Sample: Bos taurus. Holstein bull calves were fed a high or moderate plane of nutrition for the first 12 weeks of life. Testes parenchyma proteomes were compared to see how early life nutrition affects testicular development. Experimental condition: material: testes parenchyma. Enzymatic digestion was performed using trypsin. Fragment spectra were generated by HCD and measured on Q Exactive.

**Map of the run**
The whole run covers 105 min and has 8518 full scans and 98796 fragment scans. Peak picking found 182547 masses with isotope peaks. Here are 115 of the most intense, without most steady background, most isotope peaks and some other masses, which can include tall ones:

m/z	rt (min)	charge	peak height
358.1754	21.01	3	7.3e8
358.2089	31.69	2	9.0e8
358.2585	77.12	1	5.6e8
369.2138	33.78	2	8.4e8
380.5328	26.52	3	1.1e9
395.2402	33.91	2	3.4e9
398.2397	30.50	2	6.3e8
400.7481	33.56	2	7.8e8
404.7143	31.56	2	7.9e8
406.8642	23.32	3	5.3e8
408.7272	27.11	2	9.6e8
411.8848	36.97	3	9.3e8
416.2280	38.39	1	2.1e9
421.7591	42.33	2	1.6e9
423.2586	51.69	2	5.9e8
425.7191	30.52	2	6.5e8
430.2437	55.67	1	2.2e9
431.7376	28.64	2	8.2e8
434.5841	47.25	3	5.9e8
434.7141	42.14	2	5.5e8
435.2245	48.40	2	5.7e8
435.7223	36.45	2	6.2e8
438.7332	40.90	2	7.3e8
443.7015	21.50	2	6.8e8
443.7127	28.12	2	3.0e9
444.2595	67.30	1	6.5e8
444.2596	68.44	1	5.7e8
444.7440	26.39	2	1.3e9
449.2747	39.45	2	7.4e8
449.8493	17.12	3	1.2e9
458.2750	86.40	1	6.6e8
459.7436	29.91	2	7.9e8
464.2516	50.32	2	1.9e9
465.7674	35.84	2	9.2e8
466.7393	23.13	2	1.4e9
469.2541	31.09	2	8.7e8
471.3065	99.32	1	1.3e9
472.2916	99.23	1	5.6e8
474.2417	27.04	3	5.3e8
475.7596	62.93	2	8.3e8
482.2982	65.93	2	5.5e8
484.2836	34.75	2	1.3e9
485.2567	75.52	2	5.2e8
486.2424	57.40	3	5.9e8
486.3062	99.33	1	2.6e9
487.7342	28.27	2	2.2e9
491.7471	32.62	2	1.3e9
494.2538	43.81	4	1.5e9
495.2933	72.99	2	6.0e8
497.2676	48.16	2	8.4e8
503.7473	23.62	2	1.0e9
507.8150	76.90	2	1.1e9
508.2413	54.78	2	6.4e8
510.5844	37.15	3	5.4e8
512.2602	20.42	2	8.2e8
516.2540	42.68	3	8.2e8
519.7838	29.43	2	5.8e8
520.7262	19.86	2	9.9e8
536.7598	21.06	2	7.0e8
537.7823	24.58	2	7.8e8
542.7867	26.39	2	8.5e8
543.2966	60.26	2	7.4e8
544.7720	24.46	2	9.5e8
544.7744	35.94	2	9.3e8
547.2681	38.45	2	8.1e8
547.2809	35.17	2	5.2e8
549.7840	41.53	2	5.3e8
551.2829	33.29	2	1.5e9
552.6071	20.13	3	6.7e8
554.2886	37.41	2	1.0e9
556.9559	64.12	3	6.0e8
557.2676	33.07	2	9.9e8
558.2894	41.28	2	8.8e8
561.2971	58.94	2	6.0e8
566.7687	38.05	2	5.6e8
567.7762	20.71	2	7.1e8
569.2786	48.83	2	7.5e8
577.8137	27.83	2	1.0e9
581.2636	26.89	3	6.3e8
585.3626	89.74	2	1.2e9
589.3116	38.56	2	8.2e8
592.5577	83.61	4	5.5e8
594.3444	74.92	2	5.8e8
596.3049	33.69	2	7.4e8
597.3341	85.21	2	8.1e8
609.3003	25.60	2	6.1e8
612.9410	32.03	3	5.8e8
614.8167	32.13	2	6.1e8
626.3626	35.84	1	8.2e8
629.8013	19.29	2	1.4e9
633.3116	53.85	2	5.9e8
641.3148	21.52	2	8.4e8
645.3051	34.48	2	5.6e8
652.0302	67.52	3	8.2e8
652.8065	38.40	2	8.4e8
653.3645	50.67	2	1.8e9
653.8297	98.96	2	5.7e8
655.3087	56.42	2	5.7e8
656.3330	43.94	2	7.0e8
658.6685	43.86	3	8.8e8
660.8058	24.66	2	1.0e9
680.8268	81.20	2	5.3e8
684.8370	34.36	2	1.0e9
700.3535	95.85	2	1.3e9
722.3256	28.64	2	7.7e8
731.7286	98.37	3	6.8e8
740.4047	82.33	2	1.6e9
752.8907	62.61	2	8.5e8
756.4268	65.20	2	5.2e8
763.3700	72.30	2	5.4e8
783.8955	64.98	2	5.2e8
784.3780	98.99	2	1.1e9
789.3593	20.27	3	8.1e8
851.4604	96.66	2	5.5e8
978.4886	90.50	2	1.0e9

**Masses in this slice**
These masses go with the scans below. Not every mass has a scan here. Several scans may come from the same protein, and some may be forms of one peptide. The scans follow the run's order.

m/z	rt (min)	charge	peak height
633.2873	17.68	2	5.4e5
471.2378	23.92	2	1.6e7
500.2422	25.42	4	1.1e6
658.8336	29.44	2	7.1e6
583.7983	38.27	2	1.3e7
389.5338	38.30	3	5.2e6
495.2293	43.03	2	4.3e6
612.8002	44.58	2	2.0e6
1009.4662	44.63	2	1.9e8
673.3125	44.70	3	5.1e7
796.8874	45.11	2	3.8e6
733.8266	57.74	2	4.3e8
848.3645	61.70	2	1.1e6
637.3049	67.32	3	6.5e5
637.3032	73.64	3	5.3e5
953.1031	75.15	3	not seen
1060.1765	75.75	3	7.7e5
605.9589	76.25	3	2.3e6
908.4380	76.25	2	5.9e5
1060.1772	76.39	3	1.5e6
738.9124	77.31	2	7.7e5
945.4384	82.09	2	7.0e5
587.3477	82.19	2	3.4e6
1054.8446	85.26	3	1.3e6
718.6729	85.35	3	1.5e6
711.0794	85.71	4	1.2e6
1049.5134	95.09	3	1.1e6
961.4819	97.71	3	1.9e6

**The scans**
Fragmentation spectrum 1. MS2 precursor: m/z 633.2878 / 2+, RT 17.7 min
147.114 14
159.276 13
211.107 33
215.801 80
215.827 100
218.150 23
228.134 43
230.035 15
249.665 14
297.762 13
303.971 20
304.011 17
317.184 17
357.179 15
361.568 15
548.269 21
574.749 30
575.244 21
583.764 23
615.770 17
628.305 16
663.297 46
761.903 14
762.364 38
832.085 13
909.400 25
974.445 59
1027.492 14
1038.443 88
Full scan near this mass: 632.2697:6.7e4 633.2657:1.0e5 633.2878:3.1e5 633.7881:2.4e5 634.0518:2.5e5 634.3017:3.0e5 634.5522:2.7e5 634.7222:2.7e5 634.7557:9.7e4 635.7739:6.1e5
Fragment assignments: 147.11 y1, 218.15 y2, 548.27 y5, 663.30 y6, 762.36 y7, 909.40 y8, 1038.44 y9, 228.13 b2, 357.18 b3, 974.45 y9-64, 574.75 y10-18^2, 575.24 y10-17^2, 211.11 b2-17
Hits:
* VQEM[+15.9949]VDSNEAK 99%

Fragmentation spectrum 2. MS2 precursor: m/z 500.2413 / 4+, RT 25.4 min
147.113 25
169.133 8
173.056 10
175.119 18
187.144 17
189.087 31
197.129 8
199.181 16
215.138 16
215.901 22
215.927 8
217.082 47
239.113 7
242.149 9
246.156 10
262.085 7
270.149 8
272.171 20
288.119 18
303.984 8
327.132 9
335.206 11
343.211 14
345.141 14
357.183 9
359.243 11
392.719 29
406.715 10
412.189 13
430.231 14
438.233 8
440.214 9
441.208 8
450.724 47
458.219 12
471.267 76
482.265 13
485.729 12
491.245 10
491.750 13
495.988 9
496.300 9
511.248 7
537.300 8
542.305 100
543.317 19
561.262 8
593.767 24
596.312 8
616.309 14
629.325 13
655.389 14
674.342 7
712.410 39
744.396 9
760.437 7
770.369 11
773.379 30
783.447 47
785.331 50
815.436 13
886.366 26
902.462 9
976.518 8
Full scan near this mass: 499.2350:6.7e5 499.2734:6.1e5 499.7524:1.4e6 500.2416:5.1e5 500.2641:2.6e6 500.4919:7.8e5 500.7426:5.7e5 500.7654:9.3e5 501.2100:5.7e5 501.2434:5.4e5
Fragment assignments: 175.12 y1, 246.16 y2, 359.24 y3, 496.30 y4, 770.37 y6, 485.73 y8^2, 593.77 y10^2, 173.06 b2, 616.31 b5, 357.18 b6^2, 406.72 b7^2, 441.21 y7-18^2, 412.19 b4-18, 495.99 precursor-17^4
Hits:
* DGTRK[+58.0055]PVTDAENC[+57.0215]HLAR 35%

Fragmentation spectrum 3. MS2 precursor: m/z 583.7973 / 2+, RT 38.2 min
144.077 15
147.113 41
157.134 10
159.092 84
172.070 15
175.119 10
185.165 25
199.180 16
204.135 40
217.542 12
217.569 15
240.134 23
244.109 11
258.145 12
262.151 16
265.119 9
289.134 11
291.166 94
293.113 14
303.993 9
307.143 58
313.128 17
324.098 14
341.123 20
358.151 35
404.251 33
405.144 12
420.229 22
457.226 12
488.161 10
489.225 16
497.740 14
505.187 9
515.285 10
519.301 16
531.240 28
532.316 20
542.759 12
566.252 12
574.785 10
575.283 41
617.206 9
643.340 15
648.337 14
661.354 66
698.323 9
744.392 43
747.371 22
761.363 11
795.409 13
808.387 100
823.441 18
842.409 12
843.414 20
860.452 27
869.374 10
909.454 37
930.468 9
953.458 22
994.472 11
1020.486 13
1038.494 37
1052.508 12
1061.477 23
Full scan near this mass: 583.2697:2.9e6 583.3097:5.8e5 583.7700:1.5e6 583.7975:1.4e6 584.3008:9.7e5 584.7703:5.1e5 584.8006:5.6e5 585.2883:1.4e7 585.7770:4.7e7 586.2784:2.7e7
Fragment assignments: 147.11 y1, 307.14 y2, 420.23 y3, 519.30 y4, 648.34 y5, 795.41 y6, 909.45 y7, 1038.49 y8, 258.15 b2, 747.37 b6, 860.45 b7, 1020.49 b8, 289.13 y2-18, 240.13 b2-18, 575.28 precursor-17^2
Hits:
* KENFEVLC[+57.0215]K 99%
Looks chimeric with: NGWM[+15.9949]EQISGK [z=2] - 172.07 b2, 204.14 y2, 291.17 y3, 358.15 b3, 404.25 y4, 505.19 b4, 661.35 y6, 808.39 y7, 994.47 y8

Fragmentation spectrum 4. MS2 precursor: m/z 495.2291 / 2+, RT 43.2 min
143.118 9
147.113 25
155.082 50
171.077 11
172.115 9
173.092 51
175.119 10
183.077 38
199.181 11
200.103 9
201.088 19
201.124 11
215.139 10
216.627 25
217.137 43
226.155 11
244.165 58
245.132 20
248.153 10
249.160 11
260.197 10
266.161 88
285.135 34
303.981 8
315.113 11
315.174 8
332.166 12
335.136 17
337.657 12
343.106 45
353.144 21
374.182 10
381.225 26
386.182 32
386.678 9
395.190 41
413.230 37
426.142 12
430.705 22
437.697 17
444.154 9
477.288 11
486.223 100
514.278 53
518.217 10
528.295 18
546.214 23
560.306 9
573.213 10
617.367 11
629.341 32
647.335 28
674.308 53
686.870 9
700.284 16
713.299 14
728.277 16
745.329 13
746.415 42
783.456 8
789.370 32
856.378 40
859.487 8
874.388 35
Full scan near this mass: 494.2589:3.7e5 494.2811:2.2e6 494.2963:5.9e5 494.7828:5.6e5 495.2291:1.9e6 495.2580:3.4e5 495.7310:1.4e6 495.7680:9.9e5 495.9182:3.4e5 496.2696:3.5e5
Fragment assignments: 244.17 y2, 381.23 y3, 528.30 y4, 629.34 y5, 315.17 y5^2, 789.37 y6, 395.19 y6^2, 430.71 y7^2, 201.09 b2, 874.39 b7, 437.70 b7^2, 226.16 y2-18, 386.18 y6-18^2, 386.68 y6-17^2, 183.08 b2-18, 343.11 b3-18, 444.15 b4-18, 728.28 b6-18, 856.38 b7-18, 173.09 a2, 486.22 precursor-18^2, 266.16 int(HK), 285.14 int(FH), 413.23 int(FHK), 514.28 int(TFHK), 546.21 int(C[+57.0215]TFH)
Hits:
* EAC[+57.0215]TFHKP 99%

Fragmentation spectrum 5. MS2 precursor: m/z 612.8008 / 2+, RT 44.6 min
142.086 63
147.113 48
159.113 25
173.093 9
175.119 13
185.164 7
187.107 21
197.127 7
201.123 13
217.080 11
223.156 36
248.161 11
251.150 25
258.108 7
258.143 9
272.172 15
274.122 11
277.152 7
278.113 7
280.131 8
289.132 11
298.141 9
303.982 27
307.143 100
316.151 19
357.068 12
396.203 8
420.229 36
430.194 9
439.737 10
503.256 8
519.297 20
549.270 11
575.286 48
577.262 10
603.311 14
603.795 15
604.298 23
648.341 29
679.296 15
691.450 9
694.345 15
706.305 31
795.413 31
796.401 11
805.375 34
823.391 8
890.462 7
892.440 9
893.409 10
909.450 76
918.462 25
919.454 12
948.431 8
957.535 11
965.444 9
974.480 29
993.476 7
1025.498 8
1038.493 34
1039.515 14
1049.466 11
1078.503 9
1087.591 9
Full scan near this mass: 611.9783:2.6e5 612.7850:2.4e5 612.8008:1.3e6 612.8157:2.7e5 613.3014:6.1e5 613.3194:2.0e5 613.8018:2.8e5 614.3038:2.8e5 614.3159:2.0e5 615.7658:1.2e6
Compared with scan 3, the neutral mass is about 58.01 Da heavier. Recurring here: scan 3's y1, y2, y3, y4, y5, y6, y7 and y8. Shifted by that mass: scan 3's b2 to 316.15, b6 to 805.38, b7 to 918.46.
Fragment assignments: 147.11 y1, 307.14 y2, 420.23 y3, 519.30 y4, 648.34 y5, 795.41 y6, 909.45 y7, 1038.49 y8, 316.15 b2, 430.19 b3, 577.26 b4, 289.13 b4^2, 706.31 b5, 805.38 b6, 918.46 b7, 298.14 b2-18, 280.13 b4-18^2, 159.11 a1, 549.27 a4, 890.46 a7, 603.80 precursor-18^2, 274.12 int(LC[+57.0215])
Hits:
* K[+58.0055]ENFEVLC[+57.0215]K 75%

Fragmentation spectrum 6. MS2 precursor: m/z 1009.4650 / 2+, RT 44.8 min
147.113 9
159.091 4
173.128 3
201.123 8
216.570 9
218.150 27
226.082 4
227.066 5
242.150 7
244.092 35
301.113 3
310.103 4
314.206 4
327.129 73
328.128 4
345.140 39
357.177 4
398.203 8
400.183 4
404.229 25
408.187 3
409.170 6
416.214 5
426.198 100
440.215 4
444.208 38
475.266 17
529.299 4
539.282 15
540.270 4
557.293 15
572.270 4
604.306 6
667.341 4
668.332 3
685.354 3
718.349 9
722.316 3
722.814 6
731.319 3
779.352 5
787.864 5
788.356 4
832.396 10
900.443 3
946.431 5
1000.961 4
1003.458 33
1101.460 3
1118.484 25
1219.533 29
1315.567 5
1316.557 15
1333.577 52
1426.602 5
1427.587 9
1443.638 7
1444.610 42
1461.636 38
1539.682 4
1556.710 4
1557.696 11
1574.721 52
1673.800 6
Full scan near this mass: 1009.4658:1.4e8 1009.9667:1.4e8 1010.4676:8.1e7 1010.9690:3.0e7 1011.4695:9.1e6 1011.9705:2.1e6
Fragment assignments: 147.11 y1, 218.15 y2, 404.23 y3, 475.27 y4, 604.31 y5, 718.35 y6, 832.40 y7, 946.43 y8, 1003.46 y9, 1118.48 y10, 1219.53 y11, 1333.58 y12, 1461.64 y13, 731.32 y13^2, 1574.72 y14, 787.86 y14^2, 1673.80 y15, 244.09 b2, 345.14 b3, 444.21 b4, 557.29 b5, 685.35 b6, 900.44 b8, 201.12 y2-17, 1101.46 y10-17, 1315.57 y12-18, 1316.56 y12-17, 1444.61 y13-17, 722.32 y13-18^2, 722.81 y13-17^2, 1556.71 y14-18, 1557.70 y14-17, 779.35 y14-17^2, 226.08 b2-18, 227.07 b2-17, 327.13 b3-18, 426.20 b4-18, 539.28 b5-18, 540.27 b5-17, 667.34 b6-18, 416.21 a4, 529.30 a5, 242.15 int(IQ), 314.21 int(TVI), 159.09 imm(W)
Hits:
* DQTVIQNTDGNNNEAWAK 99%

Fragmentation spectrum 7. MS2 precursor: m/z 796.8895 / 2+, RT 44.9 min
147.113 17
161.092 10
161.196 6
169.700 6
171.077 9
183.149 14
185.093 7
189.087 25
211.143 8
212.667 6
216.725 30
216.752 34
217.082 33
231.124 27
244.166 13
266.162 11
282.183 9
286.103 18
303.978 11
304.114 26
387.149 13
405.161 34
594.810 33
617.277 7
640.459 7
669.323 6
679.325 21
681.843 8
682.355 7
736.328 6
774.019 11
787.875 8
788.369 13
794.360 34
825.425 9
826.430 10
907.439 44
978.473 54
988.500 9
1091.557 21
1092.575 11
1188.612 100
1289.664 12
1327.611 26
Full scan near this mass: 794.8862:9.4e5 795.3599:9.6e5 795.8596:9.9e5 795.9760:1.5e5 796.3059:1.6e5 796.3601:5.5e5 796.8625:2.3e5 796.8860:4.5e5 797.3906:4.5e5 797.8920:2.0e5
Fragment assignments: 147.11 y1, 679.33 y6, 794.36 y7, 907.44 y8, 978.47 y9, 1091.56 y10, 1188.61 y11, 594.81 y11^2, 1289.66 y12, 189.09 b2, 304.11 b3, 405.16 b4, 171.08 b2-18, 286.10 b3-18, 387.15 b4-18, 161.09 a2, 787.88 precursor-18^2, 788.37 precursor-17^2, 183.15 int(PL-28), 211.14 int(PL), 217.08 int(DT), 282.18 int(PLA)
Hits:
* TSDTPLALDSTNTEK 99%

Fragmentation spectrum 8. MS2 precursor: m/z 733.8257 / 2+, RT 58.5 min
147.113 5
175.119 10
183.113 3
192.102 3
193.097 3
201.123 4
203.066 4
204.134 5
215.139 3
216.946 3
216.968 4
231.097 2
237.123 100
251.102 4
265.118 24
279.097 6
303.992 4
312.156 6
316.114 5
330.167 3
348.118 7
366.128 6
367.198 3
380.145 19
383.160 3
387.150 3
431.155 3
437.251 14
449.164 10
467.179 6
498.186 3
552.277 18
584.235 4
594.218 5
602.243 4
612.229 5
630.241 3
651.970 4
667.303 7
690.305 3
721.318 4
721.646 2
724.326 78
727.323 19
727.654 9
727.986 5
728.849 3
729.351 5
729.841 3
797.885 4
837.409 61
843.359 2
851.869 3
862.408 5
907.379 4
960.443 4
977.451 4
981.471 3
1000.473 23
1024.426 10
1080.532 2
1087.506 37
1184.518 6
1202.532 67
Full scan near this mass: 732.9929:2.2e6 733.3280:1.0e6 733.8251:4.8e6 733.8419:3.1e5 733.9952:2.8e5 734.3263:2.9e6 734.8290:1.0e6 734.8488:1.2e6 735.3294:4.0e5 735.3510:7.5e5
Fragment assignments: 175.12 y1, 437.25 y3, 552.28 y4, 667.30 y5, 724.33 y6, 837.41 y7, 1000.47 y8, 1087.51 y9, 1202.53 y10, 265.12 b2, 380.15 b3, 467.18 b4, 630.24 b5, 1184.52 y10-18, 449.16 b4-18, 612.23 b5-18, 237.12 a2, 602.24 a5, 203.07 int(DS), 251.10 int(SY), 279.10 int(YD), 348.12 int(YDS-18), 366.13 int(YDS)
Hits:
* TYDSYLGDDYVR 99%

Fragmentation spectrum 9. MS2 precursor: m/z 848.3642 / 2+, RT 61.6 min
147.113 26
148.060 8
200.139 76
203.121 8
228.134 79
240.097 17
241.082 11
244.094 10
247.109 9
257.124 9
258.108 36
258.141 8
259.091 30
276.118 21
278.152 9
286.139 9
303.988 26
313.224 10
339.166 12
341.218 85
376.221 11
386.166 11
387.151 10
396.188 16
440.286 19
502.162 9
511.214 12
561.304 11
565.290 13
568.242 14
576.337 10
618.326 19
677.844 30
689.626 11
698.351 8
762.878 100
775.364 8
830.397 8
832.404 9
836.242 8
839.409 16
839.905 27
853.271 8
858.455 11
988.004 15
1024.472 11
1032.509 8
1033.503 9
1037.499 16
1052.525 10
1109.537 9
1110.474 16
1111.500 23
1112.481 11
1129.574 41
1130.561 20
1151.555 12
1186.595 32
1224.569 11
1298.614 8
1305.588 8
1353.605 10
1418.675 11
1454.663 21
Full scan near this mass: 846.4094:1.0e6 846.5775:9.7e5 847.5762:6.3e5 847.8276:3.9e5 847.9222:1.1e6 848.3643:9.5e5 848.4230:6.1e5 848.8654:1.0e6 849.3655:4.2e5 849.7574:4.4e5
Fragment assignments: 148.06 y1, 276.12 y2, 228.13 b2, 341.22 b3, 440.29 b4, 258.11 y2-18, 259.09 y2-17, 386.17 y3-18, 387.15 y3-17, 200.14 a2, 313.22 a3
Hits:
* NILVSDM[+15.9949]EMNEQQE 55%
* NILVSDMEM[+15.9949]NEQQE 35%
The peaks do not settle the modification site.

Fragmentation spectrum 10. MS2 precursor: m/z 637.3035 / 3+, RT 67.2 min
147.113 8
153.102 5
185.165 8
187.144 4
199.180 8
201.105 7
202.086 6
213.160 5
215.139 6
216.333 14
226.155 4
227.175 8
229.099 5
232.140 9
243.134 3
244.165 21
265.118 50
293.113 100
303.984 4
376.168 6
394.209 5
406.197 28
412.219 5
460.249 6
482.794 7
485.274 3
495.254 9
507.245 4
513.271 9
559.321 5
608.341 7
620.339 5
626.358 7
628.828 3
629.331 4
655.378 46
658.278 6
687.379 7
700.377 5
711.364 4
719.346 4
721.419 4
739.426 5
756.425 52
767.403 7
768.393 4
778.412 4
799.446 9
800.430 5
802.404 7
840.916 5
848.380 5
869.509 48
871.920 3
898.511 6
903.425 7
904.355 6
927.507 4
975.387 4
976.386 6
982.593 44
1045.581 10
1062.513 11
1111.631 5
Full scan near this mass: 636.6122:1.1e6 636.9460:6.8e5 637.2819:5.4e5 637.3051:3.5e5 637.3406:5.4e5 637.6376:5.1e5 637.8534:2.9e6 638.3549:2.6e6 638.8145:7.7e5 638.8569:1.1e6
Fragment assignments: 147.11 y1, 778.41 y7, 767.40 y13^2, 840.92 y14^2, 202.09 a2
Hits:
* NDM[+15.9949]LERVEETTMQGLK 90%
Looks chimeric with: RDAEDAMDAMDGAVLDGR [z=3] - 232.14 y2, 460.25 y4, 559.32 y5, 658.28 b6, 687.38 y7, 802.40 y8, 975.39 b9

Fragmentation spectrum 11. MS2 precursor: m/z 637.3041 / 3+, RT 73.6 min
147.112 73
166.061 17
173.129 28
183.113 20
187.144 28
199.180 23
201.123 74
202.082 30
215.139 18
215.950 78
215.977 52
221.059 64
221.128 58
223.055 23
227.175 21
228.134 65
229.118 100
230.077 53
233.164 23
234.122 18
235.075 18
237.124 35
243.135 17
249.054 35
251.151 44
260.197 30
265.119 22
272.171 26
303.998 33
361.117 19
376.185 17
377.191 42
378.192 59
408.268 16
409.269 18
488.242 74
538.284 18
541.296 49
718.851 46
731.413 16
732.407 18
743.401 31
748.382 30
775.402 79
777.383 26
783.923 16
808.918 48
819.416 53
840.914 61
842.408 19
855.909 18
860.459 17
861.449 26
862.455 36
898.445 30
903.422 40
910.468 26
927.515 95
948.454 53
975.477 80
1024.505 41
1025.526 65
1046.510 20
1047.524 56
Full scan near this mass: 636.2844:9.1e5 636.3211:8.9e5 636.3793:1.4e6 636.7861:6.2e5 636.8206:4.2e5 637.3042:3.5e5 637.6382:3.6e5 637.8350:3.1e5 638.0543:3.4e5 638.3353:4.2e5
Fragment assignments: 147.11 y1, 260.20 y2, 718.85 y12^2, 775.40 y13^2, 840.91 y14^2, 898.45 y15^2, 230.08 b2, 361.12 b3, 777.38 y7-17, 743.40 y13-64^2, 808.92 y14-64^2, 202.08 a2
Hits:
* NDMLERVEETTM[+15.9949]QGLK 90%

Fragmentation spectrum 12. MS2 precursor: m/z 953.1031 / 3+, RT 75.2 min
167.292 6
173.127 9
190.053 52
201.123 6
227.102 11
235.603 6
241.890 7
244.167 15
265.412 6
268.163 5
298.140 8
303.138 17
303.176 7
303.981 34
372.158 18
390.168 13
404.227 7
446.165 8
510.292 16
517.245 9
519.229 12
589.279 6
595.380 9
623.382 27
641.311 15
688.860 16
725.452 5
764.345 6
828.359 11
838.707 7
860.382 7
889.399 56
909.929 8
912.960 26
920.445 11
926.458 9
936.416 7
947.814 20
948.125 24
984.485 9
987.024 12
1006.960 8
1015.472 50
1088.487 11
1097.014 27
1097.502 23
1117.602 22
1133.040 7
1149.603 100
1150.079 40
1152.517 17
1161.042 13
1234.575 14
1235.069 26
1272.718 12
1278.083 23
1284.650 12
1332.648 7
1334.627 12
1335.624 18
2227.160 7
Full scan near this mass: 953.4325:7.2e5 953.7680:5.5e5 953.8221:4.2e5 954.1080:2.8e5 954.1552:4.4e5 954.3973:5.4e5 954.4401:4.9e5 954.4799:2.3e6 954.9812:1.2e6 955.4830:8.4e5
Fragment assignments: 641.31 y5, 1015.47 y17^2, 1097.01 y18^2, 1161.04 y19^2, 1234.58 y20^2, 1278.08 y21^2, 1334.63 y22^2, 190.05 b1, 303.14 b2, 390.17 b3, 828.36 b6, 1006.96 y17-17^2, 1088.49 y18-17^2, 1152.52 y19-17^2, 372.16 b3-18, 519.23 b4-18, 1235.07 y20^2 iso1
Hits:
* [+42.0106]-M[+15.9949]LSFQYPDVYRDETAVQDYHGHK 90%

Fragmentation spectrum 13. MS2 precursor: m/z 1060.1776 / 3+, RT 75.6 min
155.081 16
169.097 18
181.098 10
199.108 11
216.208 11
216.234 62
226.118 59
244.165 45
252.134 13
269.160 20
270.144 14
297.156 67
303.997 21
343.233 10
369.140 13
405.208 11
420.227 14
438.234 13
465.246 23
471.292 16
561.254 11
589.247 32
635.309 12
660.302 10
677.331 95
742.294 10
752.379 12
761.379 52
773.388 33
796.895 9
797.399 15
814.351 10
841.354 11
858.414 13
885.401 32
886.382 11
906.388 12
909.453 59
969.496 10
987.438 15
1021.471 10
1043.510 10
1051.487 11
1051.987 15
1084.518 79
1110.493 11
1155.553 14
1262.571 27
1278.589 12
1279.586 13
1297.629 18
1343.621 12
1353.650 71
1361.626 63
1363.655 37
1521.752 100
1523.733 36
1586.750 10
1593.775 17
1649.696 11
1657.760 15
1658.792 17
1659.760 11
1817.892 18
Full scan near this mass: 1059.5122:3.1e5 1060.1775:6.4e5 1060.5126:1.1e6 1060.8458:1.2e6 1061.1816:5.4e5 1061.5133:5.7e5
Fragment assignments: 244.17 y2, 343.23 y3, 858.41 y8, 1084.52 y10, 1155.55 y11, 1353.65 y13, 677.33 y13^2, 1521.75 y15, 761.38 y15^2, 796.90 y16^2, 1817.89 y19, 909.45 y19^2, 773.39 b7, 1262.57 b12, 1361.63 b13, 1586.75 b16, 1657.76 b17, 752.38 y15-18^2, 438.23 b4-18, 1297.63 b13-64, 1343.62 b13-18, 1593.78 b17-64, 155.08 int(PG), 169.10 int(AP), 181.10 int(PT-18), 199.11 int(PT), 226.12 int(PGA), 252.13 int(APT-18), 270.14 int(APT), 297.16 int(PGAA), 465.25 int(PGAAPA), 589.25 int(PM[+15.9949]GGMV), 797.40 y16^2 iso1
Hits:
* IQDVGLM[+15.9949]PM[+15.9949]GGMVPGAAPAPTAPEAAEEDVPK 60%
* IQDVGLM[+15.9949]PMGGM[+15.9949]VPGAAPAPTAPEAAEEDVPK 30%
The peaks do not settle the modification site.

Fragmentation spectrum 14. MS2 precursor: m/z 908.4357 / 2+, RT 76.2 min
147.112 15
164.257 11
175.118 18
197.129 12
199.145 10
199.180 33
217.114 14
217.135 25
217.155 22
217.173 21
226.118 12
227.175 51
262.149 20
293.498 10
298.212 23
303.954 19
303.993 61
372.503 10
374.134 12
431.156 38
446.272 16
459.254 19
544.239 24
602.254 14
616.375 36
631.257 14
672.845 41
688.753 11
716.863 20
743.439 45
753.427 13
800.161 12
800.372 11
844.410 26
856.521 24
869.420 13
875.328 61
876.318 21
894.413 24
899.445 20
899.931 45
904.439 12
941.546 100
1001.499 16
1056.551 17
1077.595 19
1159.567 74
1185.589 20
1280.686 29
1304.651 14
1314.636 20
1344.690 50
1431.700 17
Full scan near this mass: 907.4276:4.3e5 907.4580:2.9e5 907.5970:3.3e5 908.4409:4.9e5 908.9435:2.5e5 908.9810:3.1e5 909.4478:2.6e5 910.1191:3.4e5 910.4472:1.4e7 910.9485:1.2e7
Fragment assignments: 175.12 y1, 262.15 y2, 616.38 y5, 941.55 y8, 1056.55 y9, 1185.59 y10, 1314.64 y11, 631.26 b5, 875.33 b7, 899.45 precursor-18^2, 899.93 precursor-17^2
Hits:
* KEDEEEDPLDQLISR 99%

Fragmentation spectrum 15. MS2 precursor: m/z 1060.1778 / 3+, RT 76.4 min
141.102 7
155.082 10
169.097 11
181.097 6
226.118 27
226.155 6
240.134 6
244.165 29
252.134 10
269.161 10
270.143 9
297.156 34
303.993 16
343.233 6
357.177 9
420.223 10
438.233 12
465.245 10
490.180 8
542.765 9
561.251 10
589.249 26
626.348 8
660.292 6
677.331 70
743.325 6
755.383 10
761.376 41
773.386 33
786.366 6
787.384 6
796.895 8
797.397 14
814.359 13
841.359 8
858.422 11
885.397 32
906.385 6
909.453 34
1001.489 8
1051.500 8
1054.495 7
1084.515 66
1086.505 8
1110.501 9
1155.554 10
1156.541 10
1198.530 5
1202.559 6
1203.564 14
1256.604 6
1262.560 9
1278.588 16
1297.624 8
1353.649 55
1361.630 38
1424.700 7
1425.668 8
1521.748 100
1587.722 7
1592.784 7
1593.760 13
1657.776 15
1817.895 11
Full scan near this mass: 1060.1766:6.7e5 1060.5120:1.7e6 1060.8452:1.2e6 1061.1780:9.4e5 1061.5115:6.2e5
Fragment assignments: 244.17 y2, 343.23 y3, 787.38 y7, 858.42 y8, 1084.52 y10, 542.77 y10^2, 1155.55 y11, 1256.60 y12, 1353.65 y13, 677.33 y13^2, 1424.70 y14, 1521.75 y15, 761.38 y15^2, 1592.78 y16, 796.90 y16^2, 1817.90 y19, 909.45 y19^2, 1203.56 y25^2, 357.18 b3, 626.35 b6, 773.39 b7, 1001.49 b9, 1262.56 b12, 1361.63 b13, 1657.78 b17, 226.16 y2-18, 438.23 b4-18, 755.38 b7-18, 1297.62 b13-64, 1054.50 precursor-17^3, 141.10 int(AP-28), 155.08 int(PG), 169.10 int(AP), 226.12 int(PGA), 240.13 int(AAP), 252.13 int(APT-18), 270.14 int(APT), 297.16 int(PGAA), 465.25 int(PGAAPA), 490.18 int(PMGGM[+15.9949]), 589.25 int(PMGGM[+15.9949]V), 797.40 y16^2 iso1
Hits:
* IQDVGLM[+15.9949]PMGGM[+15.9949]VPGAAPAPTAPEAAEEDVPK 70%
* IQDVGLM[+15.9949]PM[+15.9949]GGMVPGAAPAPTAPEAAEEDVPK 30%
The peaks do not settle the modification site.

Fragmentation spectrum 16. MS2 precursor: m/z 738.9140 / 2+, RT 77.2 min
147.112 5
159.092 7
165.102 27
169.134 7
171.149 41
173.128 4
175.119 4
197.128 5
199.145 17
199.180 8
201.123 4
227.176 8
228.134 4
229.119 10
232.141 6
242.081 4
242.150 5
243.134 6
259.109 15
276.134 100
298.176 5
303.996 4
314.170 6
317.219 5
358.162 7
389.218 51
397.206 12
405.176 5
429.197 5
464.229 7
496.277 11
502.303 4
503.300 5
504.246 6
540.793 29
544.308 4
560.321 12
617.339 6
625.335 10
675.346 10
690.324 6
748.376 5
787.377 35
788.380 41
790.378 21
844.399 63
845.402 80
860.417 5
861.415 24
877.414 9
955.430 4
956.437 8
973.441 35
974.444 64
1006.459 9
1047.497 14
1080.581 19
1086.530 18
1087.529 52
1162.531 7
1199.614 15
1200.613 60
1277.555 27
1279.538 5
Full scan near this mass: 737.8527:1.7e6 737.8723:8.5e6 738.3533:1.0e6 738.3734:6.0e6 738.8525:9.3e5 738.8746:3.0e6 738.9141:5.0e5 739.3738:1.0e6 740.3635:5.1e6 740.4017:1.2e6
Fragment assignments: none
Hits: unassigned
A peptide near this m/z would explain some peaks: FQLLEGPPETMGR [z=2] - 175.12 y1, 232.14 y2, 276.13 b2, 389.22 b3, 464.23 y4, 502.30 b4, 690.32 y6, 787.38 y7, 844.40 y8, 973.44 y9, 1086.53 y10, 1199.61 y11

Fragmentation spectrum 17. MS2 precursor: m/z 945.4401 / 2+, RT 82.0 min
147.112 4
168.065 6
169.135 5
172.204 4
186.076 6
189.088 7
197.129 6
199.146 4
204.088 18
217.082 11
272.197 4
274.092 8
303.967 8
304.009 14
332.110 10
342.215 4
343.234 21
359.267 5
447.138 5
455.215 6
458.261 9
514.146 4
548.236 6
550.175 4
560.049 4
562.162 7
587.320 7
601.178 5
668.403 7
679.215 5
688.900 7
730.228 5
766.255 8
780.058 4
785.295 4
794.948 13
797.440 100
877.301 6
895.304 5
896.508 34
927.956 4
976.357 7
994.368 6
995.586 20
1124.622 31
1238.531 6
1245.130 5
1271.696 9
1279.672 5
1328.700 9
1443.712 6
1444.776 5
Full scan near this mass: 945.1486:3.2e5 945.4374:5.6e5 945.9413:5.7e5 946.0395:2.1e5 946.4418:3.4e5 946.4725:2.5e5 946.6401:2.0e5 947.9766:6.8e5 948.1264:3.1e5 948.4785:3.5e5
Fragment assignments: 147.11 y1, 343.23 y3, 458.26 y4, 797.44 y7, 896.51 y8, 995.59 y9, 1124.62 y10, 1271.70 y11, 1328.70 y12, 217.08 b2, 332.11 b3, 447.14 b4, 562.16 b5, 766.26 b7, 895.30 b8, 994.37 b9, 601.18 b6-18, 877.30 b8-18, 976.36 b9-18, 189.09 a2, 169.14 int(VP-28), 197.13 int(VP), 199.15 int(VV), 455.22 int(PIED)
Hits:
* SEDDDGFEVVPIEDPVK 99%

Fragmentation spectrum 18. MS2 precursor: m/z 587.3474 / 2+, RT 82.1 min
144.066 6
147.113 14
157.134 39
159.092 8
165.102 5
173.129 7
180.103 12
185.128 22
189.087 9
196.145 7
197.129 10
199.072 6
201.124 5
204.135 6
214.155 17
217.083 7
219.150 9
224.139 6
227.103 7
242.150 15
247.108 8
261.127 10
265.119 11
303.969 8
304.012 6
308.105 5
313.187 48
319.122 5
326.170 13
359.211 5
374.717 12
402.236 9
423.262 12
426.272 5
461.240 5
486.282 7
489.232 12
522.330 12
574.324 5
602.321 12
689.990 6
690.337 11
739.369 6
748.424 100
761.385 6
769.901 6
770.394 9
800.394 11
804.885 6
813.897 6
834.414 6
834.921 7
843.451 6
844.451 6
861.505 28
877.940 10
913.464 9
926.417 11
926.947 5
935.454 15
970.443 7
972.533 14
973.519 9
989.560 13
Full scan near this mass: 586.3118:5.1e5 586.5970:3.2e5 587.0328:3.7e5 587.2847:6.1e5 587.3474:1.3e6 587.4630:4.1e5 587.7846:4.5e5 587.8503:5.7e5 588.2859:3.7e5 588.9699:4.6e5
Fragment assignments: 147.11 y1, 423.26 y3, 522.33 y4, 748.42 y6, 374.72 y6^2, 861.51 y7, 989.56 y8, 185.13 b2, 313.19 b3, 426.27 b4, 972.53 y8-17, 486.28 y8-18^2, 157.13 a2, 214.16 int(LQ-28), 227.10 int(PE), 242.15 int(LQ), 326.17 int(PEV), 489.23 int(PEVY), 602.32 int(PEVYL)
Hits:
* ALQIPEVYLK 99%

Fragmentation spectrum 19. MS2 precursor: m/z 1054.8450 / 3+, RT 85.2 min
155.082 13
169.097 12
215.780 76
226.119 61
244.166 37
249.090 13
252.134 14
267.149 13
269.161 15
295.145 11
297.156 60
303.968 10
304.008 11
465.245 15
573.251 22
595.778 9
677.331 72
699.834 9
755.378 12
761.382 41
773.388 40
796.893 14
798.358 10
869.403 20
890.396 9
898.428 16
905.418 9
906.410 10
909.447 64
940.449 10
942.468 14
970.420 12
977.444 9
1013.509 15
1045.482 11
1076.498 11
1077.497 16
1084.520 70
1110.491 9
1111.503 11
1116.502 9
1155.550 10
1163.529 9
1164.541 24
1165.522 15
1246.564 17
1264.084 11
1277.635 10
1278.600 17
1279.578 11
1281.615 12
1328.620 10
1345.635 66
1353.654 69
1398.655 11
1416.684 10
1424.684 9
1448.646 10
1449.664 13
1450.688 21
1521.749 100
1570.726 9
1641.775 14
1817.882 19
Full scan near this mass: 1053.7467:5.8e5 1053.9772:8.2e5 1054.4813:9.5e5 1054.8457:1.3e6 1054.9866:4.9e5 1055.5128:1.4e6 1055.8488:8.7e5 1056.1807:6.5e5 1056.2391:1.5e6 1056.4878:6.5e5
Fragment assignments: 244.17 y2, 1084.52 y10, 1155.55 y11, 1353.65 y13, 677.33 y13^2, 1424.68 y14, 1521.75 y15, 761.38 y15^2, 796.89 y16^2, 1817.88 y19, 909.45 y19^2, 773.39 b7, 1246.56 b12, 1345.64 b13, 1570.73 b16, 1641.78 b17, 970.42 y9-17, 755.38 b7-18, 1328.62 b13-17, 155.08 int(PG), 169.10 int(AP), 226.12 int(PGA), 297.16 int(PGAA), 465.25 int(PGAAPA), 573.25 int(PMGGMV)
Hits:
* IQDVGLM[+15.9949]PMGGMVPGAAPAPTAPEAAEEDVPK 90%

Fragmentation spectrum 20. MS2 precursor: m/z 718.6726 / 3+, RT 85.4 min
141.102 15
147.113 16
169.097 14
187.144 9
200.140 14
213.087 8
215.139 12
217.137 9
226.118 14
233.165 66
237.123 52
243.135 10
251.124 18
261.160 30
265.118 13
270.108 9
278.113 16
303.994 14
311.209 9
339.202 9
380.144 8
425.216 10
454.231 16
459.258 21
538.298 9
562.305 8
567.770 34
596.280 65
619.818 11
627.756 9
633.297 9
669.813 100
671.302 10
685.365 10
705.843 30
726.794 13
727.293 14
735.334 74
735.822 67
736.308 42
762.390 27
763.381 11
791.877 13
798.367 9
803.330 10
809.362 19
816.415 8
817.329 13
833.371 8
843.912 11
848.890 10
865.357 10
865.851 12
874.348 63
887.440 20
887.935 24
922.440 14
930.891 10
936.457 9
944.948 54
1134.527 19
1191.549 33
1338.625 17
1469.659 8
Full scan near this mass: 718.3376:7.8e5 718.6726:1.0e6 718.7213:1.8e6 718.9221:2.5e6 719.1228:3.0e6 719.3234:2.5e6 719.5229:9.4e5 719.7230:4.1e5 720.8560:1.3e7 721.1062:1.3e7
Fragment assignments: 562.31 y9^2, 619.82 y10^2, 705.84 y12^2, 762.39 y13^2, 843.91 y14^2, 887.44 y15^2, 944.95 y16^2, 265.12 b2, 380.14 b3, 237.12 a2, 887.94 y15^2 iso1
Hits:
* TYDSYLGDDYVRAMTNLR via the M+1 peak 90%

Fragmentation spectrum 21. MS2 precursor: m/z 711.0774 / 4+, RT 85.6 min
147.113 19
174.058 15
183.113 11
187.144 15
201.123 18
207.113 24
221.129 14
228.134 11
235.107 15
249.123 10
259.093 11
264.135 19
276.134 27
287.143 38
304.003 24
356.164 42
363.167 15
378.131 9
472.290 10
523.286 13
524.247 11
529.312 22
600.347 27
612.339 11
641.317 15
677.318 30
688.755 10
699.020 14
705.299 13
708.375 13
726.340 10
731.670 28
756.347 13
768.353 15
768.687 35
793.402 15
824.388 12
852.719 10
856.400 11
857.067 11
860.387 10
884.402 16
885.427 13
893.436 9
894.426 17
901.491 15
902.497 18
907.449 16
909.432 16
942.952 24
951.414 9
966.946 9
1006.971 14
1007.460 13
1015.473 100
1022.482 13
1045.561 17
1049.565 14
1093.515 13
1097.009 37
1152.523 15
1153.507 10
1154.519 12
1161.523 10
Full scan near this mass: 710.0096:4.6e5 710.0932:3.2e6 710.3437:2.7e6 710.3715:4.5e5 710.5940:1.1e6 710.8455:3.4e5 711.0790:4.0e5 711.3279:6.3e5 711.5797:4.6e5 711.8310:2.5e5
Compared with scan 12, the neutral mass is about 16.01 Da lighter. Recurring here: that scan's y5, y17^2 and y18^2.
Fragment assignments: 147.11 y1, 641.32 y5, 756.35 y6, 884.40 y7, 966.95 y16^2, 1015.47 y17^2, 677.32 y17^3, 1097.01 y18^2, 731.67 y18^3, 174.06 b1, 287.14 b2, 1152.52 y19-17^2, 356.16 b3-18, 363.17 int(SFQ)
Hits:
* [+42.0106]-MLSFQYPDVYRDETAVQDYHGHK 90%

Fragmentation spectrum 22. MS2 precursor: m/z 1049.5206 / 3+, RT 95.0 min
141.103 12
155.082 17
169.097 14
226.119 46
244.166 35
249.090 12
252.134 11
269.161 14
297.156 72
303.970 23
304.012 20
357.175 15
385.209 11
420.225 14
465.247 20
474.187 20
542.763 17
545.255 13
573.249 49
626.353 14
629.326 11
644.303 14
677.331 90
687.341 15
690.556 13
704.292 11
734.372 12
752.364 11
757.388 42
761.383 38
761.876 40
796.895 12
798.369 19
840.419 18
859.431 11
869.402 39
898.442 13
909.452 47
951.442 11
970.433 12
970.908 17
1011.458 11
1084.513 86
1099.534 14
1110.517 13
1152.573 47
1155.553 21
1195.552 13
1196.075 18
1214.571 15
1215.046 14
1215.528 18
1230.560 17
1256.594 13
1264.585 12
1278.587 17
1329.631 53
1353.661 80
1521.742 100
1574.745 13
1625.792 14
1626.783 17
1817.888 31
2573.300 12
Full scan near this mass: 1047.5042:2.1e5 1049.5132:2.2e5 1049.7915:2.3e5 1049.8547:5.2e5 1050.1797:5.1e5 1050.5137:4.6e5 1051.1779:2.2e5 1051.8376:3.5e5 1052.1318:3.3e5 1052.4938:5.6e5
Compared with scan 19, the neutral mass is about 15.97 Da lighter. Shared peaks include scan 19's y11, y13, y13^2, y15, y15^2, y16^2, y19 and y19^2. Moved by the same mass: that scan's b17 to 1625.79.
Fragment assignments: 244.17 y2, 1084.51 y10, 542.76 y10^2, 1155.55 y11, 1256.59 y12, 1353.66 y13, 677.33 y13^2, 1521.74 y15, 761.38 y15^2, 796.90 y16^2, 1817.89 y19, 909.45 y19^2, 1195.55 y25^2, 357.18 b3, 626.35 b6, 757.39 b7, 1099.53 b11, 1230.56 b12, 1329.63 b13, 1625.79 b17, 840.42 y8-18, 970.43 y9-17, 752.36 y15-18^2, 1574.75 y16-18, 141.10 int(AP-28), 155.08 int(PG), 169.10 int(AP), 226.12 int(PGA), 297.16 int(PGAA), 385.21 int(DVGL), 465.25 int(PGAAPA), 474.19 int(PMGGM), 573.25 int(PMGGMV), 1626.78 b17 iso1
Hits:
* IQDVGLMPMGGMVPGAAPAPTAPEAAEEDVPK 90%

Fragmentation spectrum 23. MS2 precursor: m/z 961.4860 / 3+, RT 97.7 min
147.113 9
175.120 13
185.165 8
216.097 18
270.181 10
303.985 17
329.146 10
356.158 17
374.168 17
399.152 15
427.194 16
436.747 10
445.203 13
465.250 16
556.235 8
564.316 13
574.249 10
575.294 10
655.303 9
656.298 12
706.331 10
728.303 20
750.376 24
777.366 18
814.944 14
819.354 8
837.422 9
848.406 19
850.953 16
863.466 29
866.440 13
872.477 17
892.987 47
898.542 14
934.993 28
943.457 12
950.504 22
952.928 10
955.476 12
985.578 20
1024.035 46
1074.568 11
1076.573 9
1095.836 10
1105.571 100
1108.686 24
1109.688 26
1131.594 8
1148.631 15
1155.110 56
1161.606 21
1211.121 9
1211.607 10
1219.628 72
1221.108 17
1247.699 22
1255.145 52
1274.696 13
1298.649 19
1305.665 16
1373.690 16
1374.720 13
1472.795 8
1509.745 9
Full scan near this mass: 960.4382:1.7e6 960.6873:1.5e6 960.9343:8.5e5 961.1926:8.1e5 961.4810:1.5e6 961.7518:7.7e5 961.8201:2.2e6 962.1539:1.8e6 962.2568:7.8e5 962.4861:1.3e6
Fragment assignments: 147.11 y1, 465.25 y5, 564.32 y6, 750.38 y8, 863.47 y9, 1076.57 y11, 1373.69 y14, 1472.80 y15, 814.94 y16^2, 892.99 y18^2, 950.50 y19^2, 1024.04 y20^2, 1105.57 y21^2, 1155.11 y22^2, 1219.63 y23^2, 1255.15 y24^2, 1305.67 y25^2, 374.17 b4, 445.20 b5, 574.25 b6, 1509.75 b14, 1211.12 y23-17^2, 356.16 b4-18, 427.19 b5-18, 556.24 b6-18, 655.30 b7-18, 656.30 b7-17, 819.35 b8-17, 955.48 precursor-18^3, 216.10 int(NT), 270.18 int(VLG)
Hits:
* ASNTAEVYFDGVRVPAENVLGEVGGGFK 99%

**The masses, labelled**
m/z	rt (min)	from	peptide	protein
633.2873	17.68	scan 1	VQEM[+15.9949]VDSNEAK	GAPVD1
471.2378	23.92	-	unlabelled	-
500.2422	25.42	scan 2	DGTRK[+58.0055]PVTDAENC[+57.0215]HLAR (only a guess)	TF, if the peptide is right
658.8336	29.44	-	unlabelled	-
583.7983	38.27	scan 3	KENFEVLC[+57.0215]K	TF
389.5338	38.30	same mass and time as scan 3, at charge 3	KENFEVLC[+57.0215]K	TF
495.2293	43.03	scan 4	EAC[+57.0215]TFHKP	TF
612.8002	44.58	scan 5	K[+58.0055]ENFEVLC[+57.0215]K (uncertain)	TF, if the peptide is right
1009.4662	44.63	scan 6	DQTVIQNTDGNNNEAWAK	TF
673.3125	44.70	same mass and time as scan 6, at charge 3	DQTVIQNTDGNNNEAWAK	TF
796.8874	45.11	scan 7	TSDTPLALDSTNTEK	HUWE1
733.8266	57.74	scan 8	TYDSYLGDDYVR	TF
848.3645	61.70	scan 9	NILVSDM[+15.9949]EMNEQQE (site uncertain)	MRC2
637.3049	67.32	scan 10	NDM[+15.9949]LERVEETTMQGLK	ACADVL
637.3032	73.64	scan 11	NDMLERVEETTM[+15.9949]QGLK	ACADVL
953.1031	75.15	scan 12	[+42.0106]-M[+15.9949]LSFQYPDVYRDETAVQDYHGHK	PREP
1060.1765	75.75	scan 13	IQDVGLM[+15.9949]PM[+15.9949]GGMVPGAAPAPTAPEAAEEDVPK (site uncertain)	MRPL12
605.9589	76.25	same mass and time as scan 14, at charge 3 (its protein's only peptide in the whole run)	KEDEEEDPLDQLISR	COA4 (rests on one peptide)
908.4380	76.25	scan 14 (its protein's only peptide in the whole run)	KEDEEEDPLDQLISR	COA4 (rests on one peptide)
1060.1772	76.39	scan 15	IQDVGLM[+15.9949]PMGGM[+15.9949]VPGAAPAPTAPEAAEEDVPK (site uncertain)	MRPL12
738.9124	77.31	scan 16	unlabelled	-
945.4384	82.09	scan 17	SEDDDGFEVVPIEDPVK	FTSJ3
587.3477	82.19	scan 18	ALQIPEVYLK	GAPVD1
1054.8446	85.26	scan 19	IQDVGLM[+15.9949]PMGGMVPGAAPAPTAPEAAEEDVPK	MRPL12
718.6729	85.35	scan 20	TYDSYLGDDYVRAMTNLR via the M+1 peak	TF
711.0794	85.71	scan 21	[+42.0106]-MLSFQYPDVYRDETAVQDYHGHK	PREP
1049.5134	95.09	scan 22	IQDVGLMPMGGMVPGAAPAPTAPEAAEEDVPK	MRPL12
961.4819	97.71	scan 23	ASNTAEVYFDGVRVPAENVLGEVGGGFK	ACADVL

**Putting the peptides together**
- Scans 1 and 18: 2 peptides of GTPase-activating protein and VPS9 domain-containing protein 1 (GAPVD1, A5D794). These scans cover residues 247-257 and 1296-1305 of its 1413 residues.
- Scans 3, 4, 6, 8 and 20: 5 peptides of Serotransferrin (TF, Q29443). These scans cover residues 561-578, 582-590, 671-688 and 697-704 of its 704 residues. Scans 2 and 5 may belong here too.
- Scans 10, 11 and 23: 2 peptides of Very long-chain specific acyl-CoA dehydrogenase, mitochondrial (ACADVL, P48818). These scans cover residues 122-137 and 304-331 of its 655 residues.